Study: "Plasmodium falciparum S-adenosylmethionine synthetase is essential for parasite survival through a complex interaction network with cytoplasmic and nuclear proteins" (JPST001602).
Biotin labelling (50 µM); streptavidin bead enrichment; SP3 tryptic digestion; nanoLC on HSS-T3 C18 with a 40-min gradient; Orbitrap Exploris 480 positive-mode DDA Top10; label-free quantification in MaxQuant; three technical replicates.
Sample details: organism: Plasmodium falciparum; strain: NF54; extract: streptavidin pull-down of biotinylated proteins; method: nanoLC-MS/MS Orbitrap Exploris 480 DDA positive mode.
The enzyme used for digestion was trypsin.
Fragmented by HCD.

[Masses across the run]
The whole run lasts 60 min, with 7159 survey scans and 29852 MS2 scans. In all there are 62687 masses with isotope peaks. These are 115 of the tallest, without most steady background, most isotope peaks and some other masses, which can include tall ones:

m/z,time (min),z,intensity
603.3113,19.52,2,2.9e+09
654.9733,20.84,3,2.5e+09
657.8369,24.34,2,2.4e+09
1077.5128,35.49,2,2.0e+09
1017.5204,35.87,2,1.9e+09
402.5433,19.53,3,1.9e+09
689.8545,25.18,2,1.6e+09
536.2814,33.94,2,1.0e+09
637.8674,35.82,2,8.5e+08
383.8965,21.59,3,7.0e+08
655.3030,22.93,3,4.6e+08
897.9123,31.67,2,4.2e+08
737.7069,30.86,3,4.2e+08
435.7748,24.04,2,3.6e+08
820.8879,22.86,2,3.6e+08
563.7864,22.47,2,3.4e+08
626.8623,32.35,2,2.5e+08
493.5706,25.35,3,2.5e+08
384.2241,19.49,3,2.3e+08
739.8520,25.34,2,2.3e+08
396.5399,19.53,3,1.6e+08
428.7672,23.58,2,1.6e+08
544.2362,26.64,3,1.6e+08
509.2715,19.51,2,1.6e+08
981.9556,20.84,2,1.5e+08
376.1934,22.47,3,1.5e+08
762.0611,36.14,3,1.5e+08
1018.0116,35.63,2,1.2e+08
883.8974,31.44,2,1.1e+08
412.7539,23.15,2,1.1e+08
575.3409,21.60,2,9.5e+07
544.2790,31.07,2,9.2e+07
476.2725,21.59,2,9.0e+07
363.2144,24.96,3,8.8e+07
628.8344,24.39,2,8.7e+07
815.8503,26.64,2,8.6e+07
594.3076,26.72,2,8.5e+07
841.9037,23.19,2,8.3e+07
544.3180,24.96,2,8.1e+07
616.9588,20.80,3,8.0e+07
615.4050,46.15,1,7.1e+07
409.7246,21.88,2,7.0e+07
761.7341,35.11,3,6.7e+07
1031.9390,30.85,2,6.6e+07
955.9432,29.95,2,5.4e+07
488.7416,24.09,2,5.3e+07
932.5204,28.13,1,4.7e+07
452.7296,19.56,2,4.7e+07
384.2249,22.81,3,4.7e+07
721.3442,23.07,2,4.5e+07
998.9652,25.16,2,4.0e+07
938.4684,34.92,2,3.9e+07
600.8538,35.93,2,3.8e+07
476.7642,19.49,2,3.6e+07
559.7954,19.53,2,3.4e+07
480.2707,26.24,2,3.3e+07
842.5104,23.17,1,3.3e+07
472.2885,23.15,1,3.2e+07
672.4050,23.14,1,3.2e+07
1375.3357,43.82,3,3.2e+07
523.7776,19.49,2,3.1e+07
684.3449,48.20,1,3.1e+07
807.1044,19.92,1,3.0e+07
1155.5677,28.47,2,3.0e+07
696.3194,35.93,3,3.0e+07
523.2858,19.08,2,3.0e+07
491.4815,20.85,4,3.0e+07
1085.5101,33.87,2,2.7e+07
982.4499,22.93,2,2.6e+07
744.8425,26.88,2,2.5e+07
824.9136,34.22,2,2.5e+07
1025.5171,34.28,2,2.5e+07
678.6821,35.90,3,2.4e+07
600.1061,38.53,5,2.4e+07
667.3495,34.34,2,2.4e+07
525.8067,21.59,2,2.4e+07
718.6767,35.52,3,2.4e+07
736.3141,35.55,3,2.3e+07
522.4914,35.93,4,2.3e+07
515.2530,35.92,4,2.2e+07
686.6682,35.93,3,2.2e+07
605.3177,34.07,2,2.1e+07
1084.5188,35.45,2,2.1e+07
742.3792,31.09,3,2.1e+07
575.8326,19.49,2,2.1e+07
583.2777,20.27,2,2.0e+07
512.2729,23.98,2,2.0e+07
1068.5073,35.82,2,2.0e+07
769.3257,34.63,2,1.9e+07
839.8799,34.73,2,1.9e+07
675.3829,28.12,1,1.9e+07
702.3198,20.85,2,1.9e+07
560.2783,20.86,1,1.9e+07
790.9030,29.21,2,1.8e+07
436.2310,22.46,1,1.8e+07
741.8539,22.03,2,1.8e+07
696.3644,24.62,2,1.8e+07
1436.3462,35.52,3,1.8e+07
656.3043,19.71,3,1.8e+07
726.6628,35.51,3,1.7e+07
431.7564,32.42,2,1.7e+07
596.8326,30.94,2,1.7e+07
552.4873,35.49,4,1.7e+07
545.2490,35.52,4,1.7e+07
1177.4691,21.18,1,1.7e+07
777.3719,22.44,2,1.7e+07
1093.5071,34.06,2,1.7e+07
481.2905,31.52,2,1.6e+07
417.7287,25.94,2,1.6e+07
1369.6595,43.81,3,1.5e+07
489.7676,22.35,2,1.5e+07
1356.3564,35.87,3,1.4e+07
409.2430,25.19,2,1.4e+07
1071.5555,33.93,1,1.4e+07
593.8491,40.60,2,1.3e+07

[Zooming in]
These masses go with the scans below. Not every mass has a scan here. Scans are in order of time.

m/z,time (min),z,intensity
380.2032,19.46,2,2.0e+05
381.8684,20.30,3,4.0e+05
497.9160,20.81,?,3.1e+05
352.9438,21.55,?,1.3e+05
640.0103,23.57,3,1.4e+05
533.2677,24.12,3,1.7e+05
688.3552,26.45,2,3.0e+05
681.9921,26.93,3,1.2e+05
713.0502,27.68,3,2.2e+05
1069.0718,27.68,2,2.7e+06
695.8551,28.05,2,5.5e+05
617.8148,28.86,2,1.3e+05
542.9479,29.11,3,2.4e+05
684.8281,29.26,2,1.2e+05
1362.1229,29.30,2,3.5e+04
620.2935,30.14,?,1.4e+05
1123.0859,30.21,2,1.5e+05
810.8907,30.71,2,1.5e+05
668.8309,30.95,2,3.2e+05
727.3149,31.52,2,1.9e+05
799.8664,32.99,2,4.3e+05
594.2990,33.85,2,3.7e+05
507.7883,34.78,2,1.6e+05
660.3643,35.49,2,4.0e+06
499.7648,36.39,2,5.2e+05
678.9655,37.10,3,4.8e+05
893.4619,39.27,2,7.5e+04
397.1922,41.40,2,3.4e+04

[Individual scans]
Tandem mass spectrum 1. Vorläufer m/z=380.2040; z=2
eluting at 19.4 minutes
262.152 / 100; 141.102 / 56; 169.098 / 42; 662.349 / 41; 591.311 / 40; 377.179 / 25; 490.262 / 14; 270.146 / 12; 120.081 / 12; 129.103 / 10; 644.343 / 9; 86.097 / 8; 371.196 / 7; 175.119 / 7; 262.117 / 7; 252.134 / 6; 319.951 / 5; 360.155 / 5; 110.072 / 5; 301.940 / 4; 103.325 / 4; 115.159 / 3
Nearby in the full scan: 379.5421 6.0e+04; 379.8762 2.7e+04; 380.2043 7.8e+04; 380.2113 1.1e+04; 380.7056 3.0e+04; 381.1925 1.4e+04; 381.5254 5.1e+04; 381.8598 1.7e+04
Fragment assignments:
y(1) +R 175.119
y(2) +S 262.152
y(5) +SEI 591.311
b(2) +AP 169.098
a(2) 141.102
prec-H2O 2+ 371.196
immonium L/I 86.097
Proposed peptide: APSEISR, probability 0.75; alternatively something else, probability 0.25

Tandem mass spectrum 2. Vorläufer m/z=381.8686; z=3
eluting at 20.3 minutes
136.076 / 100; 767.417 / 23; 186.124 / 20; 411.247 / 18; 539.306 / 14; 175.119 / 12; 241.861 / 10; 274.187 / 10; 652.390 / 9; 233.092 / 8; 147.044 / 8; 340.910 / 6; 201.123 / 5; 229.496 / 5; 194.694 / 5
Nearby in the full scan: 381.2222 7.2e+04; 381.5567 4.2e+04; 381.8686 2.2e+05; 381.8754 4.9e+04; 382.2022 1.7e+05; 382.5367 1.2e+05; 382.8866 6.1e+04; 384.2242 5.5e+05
Fragment assignments:
y(1) +R 175.119
y(2) +V 274.187
y(3) +H 411.247
y(4) +Q 539.306
y(5) +I 652.390
y(6) +D 767.417
immonium Y 136.076
Proposed peptide: YNVDIQHVR, probability 0.99

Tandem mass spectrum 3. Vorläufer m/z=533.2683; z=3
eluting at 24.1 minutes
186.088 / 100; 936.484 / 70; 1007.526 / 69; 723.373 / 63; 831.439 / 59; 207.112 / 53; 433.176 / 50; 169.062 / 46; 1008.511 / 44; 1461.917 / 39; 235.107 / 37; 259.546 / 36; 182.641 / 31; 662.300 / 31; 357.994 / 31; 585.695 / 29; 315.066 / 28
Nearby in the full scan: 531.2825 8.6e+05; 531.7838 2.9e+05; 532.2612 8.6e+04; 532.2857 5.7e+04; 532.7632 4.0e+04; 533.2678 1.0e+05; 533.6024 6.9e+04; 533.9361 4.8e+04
Fragment assignments:
y(6) 723.373
y(8) +NV 936.484
y(9) +A 1007.526
b(2) +AN 186.088
b(2)-NH3 169.062
Proposed peptide: ANEYIANVDGEFKK, probability 0.90

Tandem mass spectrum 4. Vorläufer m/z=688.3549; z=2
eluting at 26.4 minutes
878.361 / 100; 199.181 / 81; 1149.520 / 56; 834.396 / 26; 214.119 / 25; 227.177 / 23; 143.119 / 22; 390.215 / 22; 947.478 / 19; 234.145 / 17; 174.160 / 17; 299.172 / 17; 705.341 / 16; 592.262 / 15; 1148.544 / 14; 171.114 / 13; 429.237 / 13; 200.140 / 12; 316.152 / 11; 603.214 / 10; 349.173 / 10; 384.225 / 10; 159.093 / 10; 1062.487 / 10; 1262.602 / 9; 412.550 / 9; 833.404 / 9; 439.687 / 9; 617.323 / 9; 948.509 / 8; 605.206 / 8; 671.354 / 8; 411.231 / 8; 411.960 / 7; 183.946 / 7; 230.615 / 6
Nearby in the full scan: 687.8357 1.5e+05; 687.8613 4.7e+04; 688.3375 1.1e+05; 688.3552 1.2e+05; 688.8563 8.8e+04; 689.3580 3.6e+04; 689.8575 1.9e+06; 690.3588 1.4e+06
Fragment assignments:
y(2) +SK 234.145
y(3) +N(deam) 349.173
y(5) +NE 592.262
y(6) +L 705.341
y(7) +E 834.396
y(8) +I 947.478
y(9) +D 1062.487
y(10) +S 1149.520
y(11) +L 1262.602
b(2) +IL 227.177
b(4) +SD 429.237
b(6) +IE 671.354
b(4)-H2O 411.231
a(2) 199.181
internal LSD 316.152
Proposed peptide: ILSDIELNEN(deam)SK, probability 0.95

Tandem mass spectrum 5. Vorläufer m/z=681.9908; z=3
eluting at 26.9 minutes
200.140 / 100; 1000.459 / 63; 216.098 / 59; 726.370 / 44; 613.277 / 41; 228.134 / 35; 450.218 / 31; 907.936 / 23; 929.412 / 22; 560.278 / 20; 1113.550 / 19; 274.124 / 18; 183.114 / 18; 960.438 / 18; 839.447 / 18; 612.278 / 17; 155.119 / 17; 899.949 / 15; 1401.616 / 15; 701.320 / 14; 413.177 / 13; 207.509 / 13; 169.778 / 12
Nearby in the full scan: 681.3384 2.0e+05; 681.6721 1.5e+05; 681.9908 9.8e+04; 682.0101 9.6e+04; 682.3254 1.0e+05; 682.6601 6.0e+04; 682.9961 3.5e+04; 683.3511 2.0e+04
Fragment assignments:
y(8) 929.412
y(9) +A 1000.459
y(10) +I 1113.550
y(12) +C(cam)Q 1401.616
y(12) 2+ 701.320
b(2) +TN 216.098
b(4)-H2O 413.177
Proposed peptide: TNSQVIC(cam)QIAC(cam)AHIEGDK, probability 0.90

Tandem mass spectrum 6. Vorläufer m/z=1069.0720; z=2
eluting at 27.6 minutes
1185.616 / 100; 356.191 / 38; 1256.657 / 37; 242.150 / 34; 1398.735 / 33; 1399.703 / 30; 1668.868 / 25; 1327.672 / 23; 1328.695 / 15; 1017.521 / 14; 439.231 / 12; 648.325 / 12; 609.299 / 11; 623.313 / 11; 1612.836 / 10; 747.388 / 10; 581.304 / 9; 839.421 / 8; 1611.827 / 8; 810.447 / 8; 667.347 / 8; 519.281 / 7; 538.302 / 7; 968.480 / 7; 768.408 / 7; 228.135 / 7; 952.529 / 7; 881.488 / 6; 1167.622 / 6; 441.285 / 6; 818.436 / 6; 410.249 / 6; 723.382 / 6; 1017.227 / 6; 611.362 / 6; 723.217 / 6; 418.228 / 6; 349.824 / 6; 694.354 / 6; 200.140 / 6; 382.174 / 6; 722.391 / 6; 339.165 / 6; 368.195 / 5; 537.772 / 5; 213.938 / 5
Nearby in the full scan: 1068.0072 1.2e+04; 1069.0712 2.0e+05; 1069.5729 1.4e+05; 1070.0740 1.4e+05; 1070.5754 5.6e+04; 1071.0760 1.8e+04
Fragment assignments:
y(4) 418.228
y(5) +T 519.281
y(6) +E 648.325
y(7) +V 747.388
y(8) +A 818.436
y(11) +GAA 1017.521
y(13) +PA 1185.616
y(14) +A 1256.657
y(15) +A 1327.672
y(16) +A 1398.735
y(19) +GGV 1611.827
y(20) +G 1668.868
b(2) +LQ 242.150
b(3) +N 356.191
b(9) 810.447
b(10) +A 881.488
b(11) +A 952.529
y(2)-H2O 200.140
y(13)-H2O 1167.622
b(3)-NH3 339.165
b(7)-NH3 623.313
b(8)-NH3 722.391
internal NI 228.135
internal PAGAA 368.195
internal PAGAAA 439.231
y(19) M+1 1612.836
Proposed peptide: LQNIGGGVAAAPAGAAAVETAEAK, probability 0.99

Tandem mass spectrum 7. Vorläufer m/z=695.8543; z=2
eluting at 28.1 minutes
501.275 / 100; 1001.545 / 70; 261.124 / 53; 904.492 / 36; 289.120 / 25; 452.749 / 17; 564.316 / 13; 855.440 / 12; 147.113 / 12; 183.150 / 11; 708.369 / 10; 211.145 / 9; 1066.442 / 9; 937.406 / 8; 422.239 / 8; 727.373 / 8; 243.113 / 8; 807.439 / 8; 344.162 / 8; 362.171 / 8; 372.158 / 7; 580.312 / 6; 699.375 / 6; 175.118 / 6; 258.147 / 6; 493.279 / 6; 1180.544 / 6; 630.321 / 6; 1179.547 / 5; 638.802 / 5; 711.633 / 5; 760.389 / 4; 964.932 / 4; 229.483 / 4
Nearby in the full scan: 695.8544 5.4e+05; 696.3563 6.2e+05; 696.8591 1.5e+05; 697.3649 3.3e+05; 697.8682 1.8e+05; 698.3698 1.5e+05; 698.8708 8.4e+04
Fragment assignments: nothing assigned
Proposed peptide: unknown

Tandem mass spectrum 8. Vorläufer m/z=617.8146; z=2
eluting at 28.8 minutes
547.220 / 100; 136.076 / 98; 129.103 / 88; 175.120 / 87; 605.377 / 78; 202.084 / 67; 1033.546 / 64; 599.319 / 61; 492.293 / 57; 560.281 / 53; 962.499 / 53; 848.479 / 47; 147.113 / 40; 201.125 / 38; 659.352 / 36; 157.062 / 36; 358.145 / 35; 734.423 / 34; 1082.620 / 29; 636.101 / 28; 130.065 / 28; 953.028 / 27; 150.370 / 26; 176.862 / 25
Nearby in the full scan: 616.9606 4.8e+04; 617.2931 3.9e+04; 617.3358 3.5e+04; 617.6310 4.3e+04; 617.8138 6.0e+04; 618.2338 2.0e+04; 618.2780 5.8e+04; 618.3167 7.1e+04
Fragment assignments:
y(1) +R 175.120
y(4) +GFL 492.293
y(5) +L 605.377
y(6) +E 734.423
y(7) +N 848.479
y(8) +N 962.499
y(9) +A 1033.546
b(2) +SN 202.084
Proposed peptide: SNANNELGFLR, probability 0.99

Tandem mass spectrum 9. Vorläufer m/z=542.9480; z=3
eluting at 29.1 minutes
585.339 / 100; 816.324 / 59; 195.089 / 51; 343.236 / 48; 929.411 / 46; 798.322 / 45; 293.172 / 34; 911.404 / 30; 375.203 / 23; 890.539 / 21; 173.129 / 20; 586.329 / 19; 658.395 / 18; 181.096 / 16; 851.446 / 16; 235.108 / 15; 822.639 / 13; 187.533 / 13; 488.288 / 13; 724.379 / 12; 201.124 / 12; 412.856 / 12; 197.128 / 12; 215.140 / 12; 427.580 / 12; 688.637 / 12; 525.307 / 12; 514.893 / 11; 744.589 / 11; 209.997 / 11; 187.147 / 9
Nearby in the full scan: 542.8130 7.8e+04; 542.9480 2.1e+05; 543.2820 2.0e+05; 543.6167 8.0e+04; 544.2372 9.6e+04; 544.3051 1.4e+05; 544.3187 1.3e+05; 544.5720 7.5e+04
Fragment assignments:
y(3) +NNK 375.203
y(4) +L 488.288
y(5) +P 585.339
y(5) 2+ 293.172
b(6) 816.324
b(7) +L 929.411
b(6)-H2O 798.322
b(7)-H2O 911.404
Proposed peptide: EWNRDDLLPLNNK, probability 0.90

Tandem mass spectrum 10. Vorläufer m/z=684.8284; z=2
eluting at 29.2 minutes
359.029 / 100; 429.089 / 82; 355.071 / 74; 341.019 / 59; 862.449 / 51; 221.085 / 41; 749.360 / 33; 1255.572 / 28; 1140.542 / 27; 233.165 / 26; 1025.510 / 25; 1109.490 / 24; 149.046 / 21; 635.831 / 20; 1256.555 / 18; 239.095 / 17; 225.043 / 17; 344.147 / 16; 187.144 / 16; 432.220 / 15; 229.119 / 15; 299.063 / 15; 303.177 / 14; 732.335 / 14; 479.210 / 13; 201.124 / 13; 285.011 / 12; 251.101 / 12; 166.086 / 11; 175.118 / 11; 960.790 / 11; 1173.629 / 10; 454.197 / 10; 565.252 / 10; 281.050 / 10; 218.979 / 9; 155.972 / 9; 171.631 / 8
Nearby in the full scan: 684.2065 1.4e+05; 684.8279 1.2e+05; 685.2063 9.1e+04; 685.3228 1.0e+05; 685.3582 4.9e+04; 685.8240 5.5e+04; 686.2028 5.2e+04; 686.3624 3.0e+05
Fragment assignments:
y(1) +R 175.118
y(2) +Q 303.177
y(3) +E 432.220
y(5) +W(diox)V 749.360
y(6) +L 862.449
y(7) +Y 1025.510
y(8) +D 1140.542
y(9) +D 1255.572
b(2) +ID 229.119
b(3) +D 344.147
y(5)-NH3 732.335
a(2) 201.124
Proposed peptide: IDDYLW(diox)VEQR, probability 0.90

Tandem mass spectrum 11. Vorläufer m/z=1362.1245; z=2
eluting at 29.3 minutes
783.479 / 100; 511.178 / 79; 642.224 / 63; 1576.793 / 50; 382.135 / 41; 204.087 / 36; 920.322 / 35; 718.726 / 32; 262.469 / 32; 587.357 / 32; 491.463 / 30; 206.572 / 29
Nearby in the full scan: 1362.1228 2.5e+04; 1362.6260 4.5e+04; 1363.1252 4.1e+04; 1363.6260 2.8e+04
Fragment assignments:
y(6) 587.357
y(8) +PV 783.479
y(16) 1576.793
b(3) +(ac)-SDH 382.135
b(4) +E 511.178
b(5) +M 642.224
b(7) +YD 920.322
Proposed peptide: (ac)-SDHEMYDNIDAGASQTYPVQAGAIK, probability 0.90

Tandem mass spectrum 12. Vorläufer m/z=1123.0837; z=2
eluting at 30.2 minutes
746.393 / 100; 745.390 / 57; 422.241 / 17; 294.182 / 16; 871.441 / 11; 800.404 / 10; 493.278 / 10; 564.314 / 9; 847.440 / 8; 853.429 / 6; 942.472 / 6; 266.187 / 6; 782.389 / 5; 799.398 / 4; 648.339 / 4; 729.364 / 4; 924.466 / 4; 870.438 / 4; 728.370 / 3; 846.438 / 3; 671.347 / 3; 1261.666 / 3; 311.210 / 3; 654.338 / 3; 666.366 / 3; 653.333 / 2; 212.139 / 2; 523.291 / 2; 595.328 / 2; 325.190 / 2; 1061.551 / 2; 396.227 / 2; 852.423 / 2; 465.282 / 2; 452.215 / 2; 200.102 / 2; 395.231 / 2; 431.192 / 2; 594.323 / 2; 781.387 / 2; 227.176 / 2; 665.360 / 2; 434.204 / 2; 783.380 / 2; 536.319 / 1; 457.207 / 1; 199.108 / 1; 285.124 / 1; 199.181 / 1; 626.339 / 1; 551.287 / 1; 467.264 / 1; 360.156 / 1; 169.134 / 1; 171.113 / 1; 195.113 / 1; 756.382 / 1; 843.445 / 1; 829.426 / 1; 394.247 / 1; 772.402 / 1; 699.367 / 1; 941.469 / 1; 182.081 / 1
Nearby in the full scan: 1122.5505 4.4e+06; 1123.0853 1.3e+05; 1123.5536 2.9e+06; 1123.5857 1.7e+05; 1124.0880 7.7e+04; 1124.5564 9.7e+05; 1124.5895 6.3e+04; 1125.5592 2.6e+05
Fragment assignments:
y(10) 1061.551
y(12) +TV 1261.666
y(16) 2+ 852.423
b(2) +II 227.176
y(8)-NH3 829.426
y(9)-H2O 942.472
y(14)-NH3 2+ 729.364
a(2) 199.181
Proposed peptide: IIVSEDNNVTVTNDGATILEK, probability 0.60; alternatively something else, probability 0.40

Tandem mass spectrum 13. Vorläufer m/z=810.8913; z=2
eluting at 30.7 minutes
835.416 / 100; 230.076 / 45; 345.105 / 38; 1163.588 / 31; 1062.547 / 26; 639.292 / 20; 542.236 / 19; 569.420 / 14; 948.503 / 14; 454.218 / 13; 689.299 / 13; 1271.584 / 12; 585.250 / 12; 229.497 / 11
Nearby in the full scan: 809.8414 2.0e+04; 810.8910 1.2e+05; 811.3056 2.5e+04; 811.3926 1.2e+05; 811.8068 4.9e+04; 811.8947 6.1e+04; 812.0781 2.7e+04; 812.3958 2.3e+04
Fragment assignments:
y(3) +C(cam)FK 454.218
y(5) +NA 639.292
y(7) +PV 835.416
y(8) +L 948.503
y(9) +N 1062.547
y(10) +T 1163.588
b(2) +ND 230.076
b(3) +D 345.105
Proposed peptide: NDDITNLPVNAC(cam)FK, probability 0.99

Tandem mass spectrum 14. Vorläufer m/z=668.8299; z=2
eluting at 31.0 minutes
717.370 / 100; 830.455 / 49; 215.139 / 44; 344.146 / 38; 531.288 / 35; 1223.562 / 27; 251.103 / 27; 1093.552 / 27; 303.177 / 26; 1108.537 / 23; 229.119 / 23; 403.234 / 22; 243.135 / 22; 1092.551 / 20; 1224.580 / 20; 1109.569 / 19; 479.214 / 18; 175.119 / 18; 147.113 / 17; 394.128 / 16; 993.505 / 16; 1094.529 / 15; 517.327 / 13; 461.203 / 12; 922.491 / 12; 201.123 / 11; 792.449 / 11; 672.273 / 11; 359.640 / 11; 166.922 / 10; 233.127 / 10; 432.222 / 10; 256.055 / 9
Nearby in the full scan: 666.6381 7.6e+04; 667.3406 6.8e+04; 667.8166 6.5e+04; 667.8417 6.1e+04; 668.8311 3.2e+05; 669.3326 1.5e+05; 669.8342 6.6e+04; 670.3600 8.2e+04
Against scan 10, the neutral mass is about 32.00 Da lighter. Recurring here: that scan's b(2), b(3), y(1), y(2) and y(3). Moved by the same mass: scan 10's y(5) to 717.370, y(6) to 830.455, y(7) to 993.505, y(8) to 1108.537, y(9) to 1223.562.
Fragment assignments:
y(1) +R 175.119
y(2) +Q 303.177
y(3) +E 432.222
y(4) +V 531.288
y(5) +W 717.370
y(6) +L 830.455
y(7) +Y 993.505
y(8) +D 1108.537
y(9) +D 1223.562
b(2) +ID 229.119
b(3) +D 344.146
a(2) 201.123
internal DDY 394.128
Proposed peptide: IDDYLWVEQR, probability 0.99

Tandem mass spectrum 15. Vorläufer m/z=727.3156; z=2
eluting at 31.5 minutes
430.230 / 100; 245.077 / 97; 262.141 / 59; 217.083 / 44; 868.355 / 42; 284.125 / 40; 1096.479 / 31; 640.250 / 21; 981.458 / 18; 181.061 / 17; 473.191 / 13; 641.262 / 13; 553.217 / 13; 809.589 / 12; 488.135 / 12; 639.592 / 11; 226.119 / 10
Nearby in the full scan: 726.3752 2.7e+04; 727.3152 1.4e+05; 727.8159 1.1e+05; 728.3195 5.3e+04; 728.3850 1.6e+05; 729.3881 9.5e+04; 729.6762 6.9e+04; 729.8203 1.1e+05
Fragment assignments:
y(2) +DK 262.141
y(4) +C(cam)M 553.217
y(5) +S 640.250
y(7) +DL 868.355
y(8) +I 981.458
y(9) +D 1096.479
b(2) +DE 245.077
b(4) +LD 473.191
a(2) 217.083
Proposed peptide: DELDIDLSC(cam)MDK, probability 0.99

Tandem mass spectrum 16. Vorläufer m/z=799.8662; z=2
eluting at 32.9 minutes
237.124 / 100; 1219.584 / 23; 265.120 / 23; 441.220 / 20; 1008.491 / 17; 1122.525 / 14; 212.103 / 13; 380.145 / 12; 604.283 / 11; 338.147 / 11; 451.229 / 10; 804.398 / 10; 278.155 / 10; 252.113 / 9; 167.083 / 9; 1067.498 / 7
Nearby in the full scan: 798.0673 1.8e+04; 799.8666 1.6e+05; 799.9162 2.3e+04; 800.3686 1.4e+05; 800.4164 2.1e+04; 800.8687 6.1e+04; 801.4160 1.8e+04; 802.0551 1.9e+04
Fragment assignments:
y(2) +MK 278.155
y(3) +Y 441.220
y(4) +Y 604.283
y(6) +SL 804.398
y(8) +GF 1008.491
y(9) +N 1122.525
y(10) +P 1219.584
b(2) +TY 265.120
b(3) +D 380.145
a(2) 237.124
internal PN 212.103
Proposed peptide: TYDPNGFSLYYMK, probability 0.99

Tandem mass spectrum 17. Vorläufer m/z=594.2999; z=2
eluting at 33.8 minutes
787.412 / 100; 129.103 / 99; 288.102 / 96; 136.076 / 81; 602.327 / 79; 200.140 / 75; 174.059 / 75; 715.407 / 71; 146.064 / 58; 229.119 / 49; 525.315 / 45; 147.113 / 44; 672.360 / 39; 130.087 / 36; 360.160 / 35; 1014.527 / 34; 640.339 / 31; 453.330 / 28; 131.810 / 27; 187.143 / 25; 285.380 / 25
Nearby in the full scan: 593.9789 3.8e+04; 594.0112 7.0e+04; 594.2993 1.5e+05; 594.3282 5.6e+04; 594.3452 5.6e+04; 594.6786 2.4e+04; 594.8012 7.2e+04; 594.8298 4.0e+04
Fragment assignments:
y(1) +K 147.113
y(4) +HQI 525.315
y(5) +D 640.339
y(6) +F 787.412
b(1) +(ac)-M 174.059
b(2) +N 288.102
y(1)-H2O 129.103
y(1)-NH3 130.087
a(1) 146.064
Proposed peptide: (ac)-MNIFDHQIK, probability 0.99

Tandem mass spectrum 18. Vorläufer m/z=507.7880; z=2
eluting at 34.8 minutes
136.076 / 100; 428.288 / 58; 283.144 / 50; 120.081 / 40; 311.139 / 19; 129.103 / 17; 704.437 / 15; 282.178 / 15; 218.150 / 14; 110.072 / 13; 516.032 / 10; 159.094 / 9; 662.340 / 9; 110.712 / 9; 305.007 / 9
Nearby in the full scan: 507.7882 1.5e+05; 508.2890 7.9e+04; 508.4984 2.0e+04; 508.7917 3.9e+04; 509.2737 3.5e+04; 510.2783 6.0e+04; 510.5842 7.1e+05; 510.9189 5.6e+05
Fragment assignments:
y(2) +AK 218.150
y(4) +PL 428.288
y(6) +YI 704.437
b(2) +YF 311.139
y(1)-H2O 129.103
a(2) 283.144
immonium F 120.081
immonium Y 136.076
Proposed peptide: YFYIPLAK, probability 0.90

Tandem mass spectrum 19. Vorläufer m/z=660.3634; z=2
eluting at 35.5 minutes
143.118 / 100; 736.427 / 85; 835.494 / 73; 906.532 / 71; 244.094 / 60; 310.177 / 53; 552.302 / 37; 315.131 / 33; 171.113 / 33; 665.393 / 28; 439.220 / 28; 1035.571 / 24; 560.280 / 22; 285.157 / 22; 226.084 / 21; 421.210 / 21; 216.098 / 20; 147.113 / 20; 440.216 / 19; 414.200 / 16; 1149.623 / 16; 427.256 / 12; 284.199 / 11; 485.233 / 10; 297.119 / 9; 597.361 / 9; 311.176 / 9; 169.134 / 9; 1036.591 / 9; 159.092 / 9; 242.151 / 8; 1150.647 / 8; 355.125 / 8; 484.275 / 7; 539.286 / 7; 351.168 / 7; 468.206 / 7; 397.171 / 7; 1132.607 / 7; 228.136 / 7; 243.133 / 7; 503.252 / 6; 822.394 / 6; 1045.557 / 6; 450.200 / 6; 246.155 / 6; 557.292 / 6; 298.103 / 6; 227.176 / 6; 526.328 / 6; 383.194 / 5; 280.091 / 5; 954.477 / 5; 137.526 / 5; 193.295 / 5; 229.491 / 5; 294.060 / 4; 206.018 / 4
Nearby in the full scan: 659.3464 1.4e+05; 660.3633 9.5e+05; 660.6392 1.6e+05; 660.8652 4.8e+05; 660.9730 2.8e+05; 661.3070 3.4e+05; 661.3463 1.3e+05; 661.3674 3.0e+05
Fragment assignments:
y(1) +K 147.113
y(2) +Y 310.177
y(3) +E 439.220
y(4) +L 552.302
y(5) +L 665.393
y(6) +A 736.427
y(7) +V 835.494
y(8) +A 906.532
y(9) +E 1035.571
y(10) +N 1149.623
b(2) +GL 171.113
b(3) +N 285.157
b(4) +E 414.200
b(5) +A 485.233
y(3)-H2O 421.210
b(4)-NH3 397.171
b(5)-NH3 468.206
a(2) 143.118
internal NE-CO 216.098
internal NE-H2O 226.084
internal LL 227.176
internal LN 228.136
internal AVA 242.151
internal LE 243.133
internal NE 244.094
internal VAL 284.199
internal NEA-H2O 297.119
internal NEA 315.131
internal ALLE 427.256
Proposed peptide: GLNEAVALLEYK, probability 0.99

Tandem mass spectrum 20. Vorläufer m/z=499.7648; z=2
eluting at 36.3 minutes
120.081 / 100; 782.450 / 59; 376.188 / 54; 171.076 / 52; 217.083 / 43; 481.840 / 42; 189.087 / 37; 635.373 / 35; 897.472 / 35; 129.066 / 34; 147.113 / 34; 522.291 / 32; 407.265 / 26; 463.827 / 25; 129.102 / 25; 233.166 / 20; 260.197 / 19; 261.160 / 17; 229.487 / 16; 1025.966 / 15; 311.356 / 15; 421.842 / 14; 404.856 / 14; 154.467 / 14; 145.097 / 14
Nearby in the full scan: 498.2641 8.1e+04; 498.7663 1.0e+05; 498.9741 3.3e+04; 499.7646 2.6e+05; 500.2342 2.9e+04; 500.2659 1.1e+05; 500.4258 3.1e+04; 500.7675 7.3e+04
Fragment assignments:
y(1) +K 147.113
y(2) +I 260.197
y(3) +F 407.265
y(4) +D 522.291
y(5) +I 635.373
y(6) +F 782.450
y(7) +D 897.472
b(2) +TD 217.083
y(1)-H2O 129.102
a(2) 189.087
internal FI-CO 233.166
internal FI 261.160
internal DFI 376.188
immonium F 120.081
Proposed peptide: TDFIDFIK, probability 0.99

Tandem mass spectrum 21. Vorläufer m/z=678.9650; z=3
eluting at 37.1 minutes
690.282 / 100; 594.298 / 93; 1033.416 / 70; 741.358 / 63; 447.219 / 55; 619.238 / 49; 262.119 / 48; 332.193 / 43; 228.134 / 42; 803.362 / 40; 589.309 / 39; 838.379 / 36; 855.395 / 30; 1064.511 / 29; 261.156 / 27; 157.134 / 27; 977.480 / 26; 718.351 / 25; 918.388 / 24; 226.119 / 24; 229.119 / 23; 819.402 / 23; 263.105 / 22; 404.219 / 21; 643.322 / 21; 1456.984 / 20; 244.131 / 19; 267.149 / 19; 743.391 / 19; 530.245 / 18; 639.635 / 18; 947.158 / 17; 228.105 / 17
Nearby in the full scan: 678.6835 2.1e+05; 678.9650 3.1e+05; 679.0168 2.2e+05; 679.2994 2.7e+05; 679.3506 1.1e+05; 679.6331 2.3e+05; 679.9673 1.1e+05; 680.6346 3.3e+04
Fragment assignments:
y(2) +NK 261.156
y(3) +A 332.193
y(4) +D 447.219
y(6) +FF 741.358
y(7) +N 855.395
b(2) +KD 244.131
b(5) +DEM 619.238
b(6) +A 690.282
b(7) +L 803.362
b(8) +D 918.388
b(9) +D 1033.416
y(7)-NH3 838.379
b(2)-H2O 226.119
internal LD 229.119
internal FN 262.119
internal DF 263.105
Proposed peptide: KDDEMALDDFNFFDANK, probability 0.99

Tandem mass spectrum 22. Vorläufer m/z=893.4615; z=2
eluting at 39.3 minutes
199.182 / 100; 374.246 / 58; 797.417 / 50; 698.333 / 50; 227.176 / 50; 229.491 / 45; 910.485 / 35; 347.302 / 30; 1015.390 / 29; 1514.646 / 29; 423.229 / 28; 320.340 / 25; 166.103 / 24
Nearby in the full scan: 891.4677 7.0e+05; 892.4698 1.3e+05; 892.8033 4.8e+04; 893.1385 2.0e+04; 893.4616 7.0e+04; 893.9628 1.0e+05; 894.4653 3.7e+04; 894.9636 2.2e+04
Fragment assignments:
y(3) +FEK 423.229
y(6) +SST 698.333
y(7) +V 797.417
y(8) +L 910.485
b(2) +LL 227.176
b(3) +F 374.246
a(2) 199.182
Proposed peptide: LLFMEQNLVSSTFEK, probability 0.90

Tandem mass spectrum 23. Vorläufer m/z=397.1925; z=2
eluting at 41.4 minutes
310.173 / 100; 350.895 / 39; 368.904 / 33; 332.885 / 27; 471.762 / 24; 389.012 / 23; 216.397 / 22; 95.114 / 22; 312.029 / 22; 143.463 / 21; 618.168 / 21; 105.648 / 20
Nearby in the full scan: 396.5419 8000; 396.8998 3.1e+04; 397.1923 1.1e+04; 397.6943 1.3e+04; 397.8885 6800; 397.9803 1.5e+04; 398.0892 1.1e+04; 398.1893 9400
Fragment assignments: nothing assigned
Proposed peptide: none found

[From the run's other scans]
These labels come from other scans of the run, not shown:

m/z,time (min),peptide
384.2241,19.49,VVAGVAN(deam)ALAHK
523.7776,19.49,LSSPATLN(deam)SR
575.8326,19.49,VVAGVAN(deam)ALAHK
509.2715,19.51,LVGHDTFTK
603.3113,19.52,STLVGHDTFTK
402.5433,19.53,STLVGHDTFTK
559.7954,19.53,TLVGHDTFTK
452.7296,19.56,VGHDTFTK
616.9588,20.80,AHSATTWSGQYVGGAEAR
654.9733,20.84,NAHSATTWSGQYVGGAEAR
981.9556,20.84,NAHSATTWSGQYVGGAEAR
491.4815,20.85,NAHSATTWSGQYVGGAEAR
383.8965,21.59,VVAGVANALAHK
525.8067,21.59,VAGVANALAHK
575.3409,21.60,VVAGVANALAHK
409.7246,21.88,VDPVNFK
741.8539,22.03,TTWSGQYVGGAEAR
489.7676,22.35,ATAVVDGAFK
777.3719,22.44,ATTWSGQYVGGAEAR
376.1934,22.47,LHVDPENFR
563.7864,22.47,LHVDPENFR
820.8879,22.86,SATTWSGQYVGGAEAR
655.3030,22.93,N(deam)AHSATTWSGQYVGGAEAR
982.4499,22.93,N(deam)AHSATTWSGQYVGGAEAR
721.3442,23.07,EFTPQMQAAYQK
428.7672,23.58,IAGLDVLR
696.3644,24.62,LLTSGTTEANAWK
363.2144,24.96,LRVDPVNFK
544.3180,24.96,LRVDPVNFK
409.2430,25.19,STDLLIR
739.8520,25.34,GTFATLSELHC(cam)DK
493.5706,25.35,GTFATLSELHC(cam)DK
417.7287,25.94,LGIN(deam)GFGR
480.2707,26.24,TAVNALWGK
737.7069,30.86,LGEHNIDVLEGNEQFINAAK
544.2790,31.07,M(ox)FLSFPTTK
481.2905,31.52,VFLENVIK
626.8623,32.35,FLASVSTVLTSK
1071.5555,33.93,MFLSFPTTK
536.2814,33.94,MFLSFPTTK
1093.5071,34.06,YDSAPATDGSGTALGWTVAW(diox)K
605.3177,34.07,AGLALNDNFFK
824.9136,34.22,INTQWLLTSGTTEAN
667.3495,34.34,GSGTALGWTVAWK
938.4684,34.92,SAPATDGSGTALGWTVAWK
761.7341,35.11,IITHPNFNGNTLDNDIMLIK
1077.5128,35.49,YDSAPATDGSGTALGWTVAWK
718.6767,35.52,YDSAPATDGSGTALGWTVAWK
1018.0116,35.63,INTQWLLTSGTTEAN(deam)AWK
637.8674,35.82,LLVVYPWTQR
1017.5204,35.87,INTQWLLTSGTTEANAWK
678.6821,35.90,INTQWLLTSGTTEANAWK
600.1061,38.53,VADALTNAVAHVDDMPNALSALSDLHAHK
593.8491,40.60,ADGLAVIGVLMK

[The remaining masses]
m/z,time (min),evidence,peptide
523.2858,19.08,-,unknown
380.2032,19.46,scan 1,APSEISR (uncertain)
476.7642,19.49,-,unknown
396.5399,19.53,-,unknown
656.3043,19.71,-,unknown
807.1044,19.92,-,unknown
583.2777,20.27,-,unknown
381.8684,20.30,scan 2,YNVDIQHVR
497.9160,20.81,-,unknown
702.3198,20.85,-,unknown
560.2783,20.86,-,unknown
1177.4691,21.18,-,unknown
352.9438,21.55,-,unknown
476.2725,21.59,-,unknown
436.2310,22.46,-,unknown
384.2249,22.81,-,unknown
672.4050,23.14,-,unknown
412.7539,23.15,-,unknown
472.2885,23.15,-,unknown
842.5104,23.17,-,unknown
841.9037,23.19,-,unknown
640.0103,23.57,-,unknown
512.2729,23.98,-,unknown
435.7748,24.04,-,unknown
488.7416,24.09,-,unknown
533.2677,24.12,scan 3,ANEYIANVDGEFKK
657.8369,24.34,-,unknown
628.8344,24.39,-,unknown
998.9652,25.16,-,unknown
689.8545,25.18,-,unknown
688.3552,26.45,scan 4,ILSDIELNEN(deam)SK
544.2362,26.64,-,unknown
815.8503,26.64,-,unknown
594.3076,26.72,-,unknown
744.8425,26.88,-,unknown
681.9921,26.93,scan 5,TNSQVIC(cam)QIAC(cam)AHIEGDK
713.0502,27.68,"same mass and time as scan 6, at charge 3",LQNIGGGVAAAPAGAAAVETAEAK
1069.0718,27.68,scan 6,LQNIGGGVAAAPAGAAAVETAEAK
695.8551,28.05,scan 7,unknown
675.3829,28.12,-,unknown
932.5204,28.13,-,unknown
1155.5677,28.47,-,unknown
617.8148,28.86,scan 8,SNANNELGFLR
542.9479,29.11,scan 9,EWNRDDLLPLNNK
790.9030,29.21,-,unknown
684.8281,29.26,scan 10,IDDYLW(diox)VEQR
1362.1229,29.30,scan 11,(ac)-SDHEMYDNIDAGASQTYPVQAGAIK
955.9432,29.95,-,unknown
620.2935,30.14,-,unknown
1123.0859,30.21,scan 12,IIVSEDNNVTVTNDGATILEK (uncertain)
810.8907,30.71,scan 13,NDDITNLPVNAC(cam)FK
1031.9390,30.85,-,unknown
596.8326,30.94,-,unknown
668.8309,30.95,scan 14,IDDYLWVEQR
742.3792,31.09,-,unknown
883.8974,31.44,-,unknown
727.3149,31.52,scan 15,DELDIDLSC(cam)MDK
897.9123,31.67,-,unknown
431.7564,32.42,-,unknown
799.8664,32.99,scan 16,TYDPNGFSLYYMK
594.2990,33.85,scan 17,(ac)-MNIFDHQIK
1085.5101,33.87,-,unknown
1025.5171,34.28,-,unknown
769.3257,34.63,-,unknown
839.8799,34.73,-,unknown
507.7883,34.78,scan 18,YFYIPLAK
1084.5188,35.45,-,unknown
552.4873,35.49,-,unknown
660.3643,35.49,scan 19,GLNEAVALLEYK
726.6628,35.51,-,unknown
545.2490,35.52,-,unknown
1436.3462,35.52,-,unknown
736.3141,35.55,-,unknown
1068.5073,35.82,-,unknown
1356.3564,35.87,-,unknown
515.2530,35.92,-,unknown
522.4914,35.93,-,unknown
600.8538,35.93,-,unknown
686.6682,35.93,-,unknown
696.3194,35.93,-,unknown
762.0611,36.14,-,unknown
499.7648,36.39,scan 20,TDFIDFIK
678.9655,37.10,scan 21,KDDEMALDDFNFFDANK
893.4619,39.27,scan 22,LLFMEQNLVSSTFEK
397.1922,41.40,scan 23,unknown
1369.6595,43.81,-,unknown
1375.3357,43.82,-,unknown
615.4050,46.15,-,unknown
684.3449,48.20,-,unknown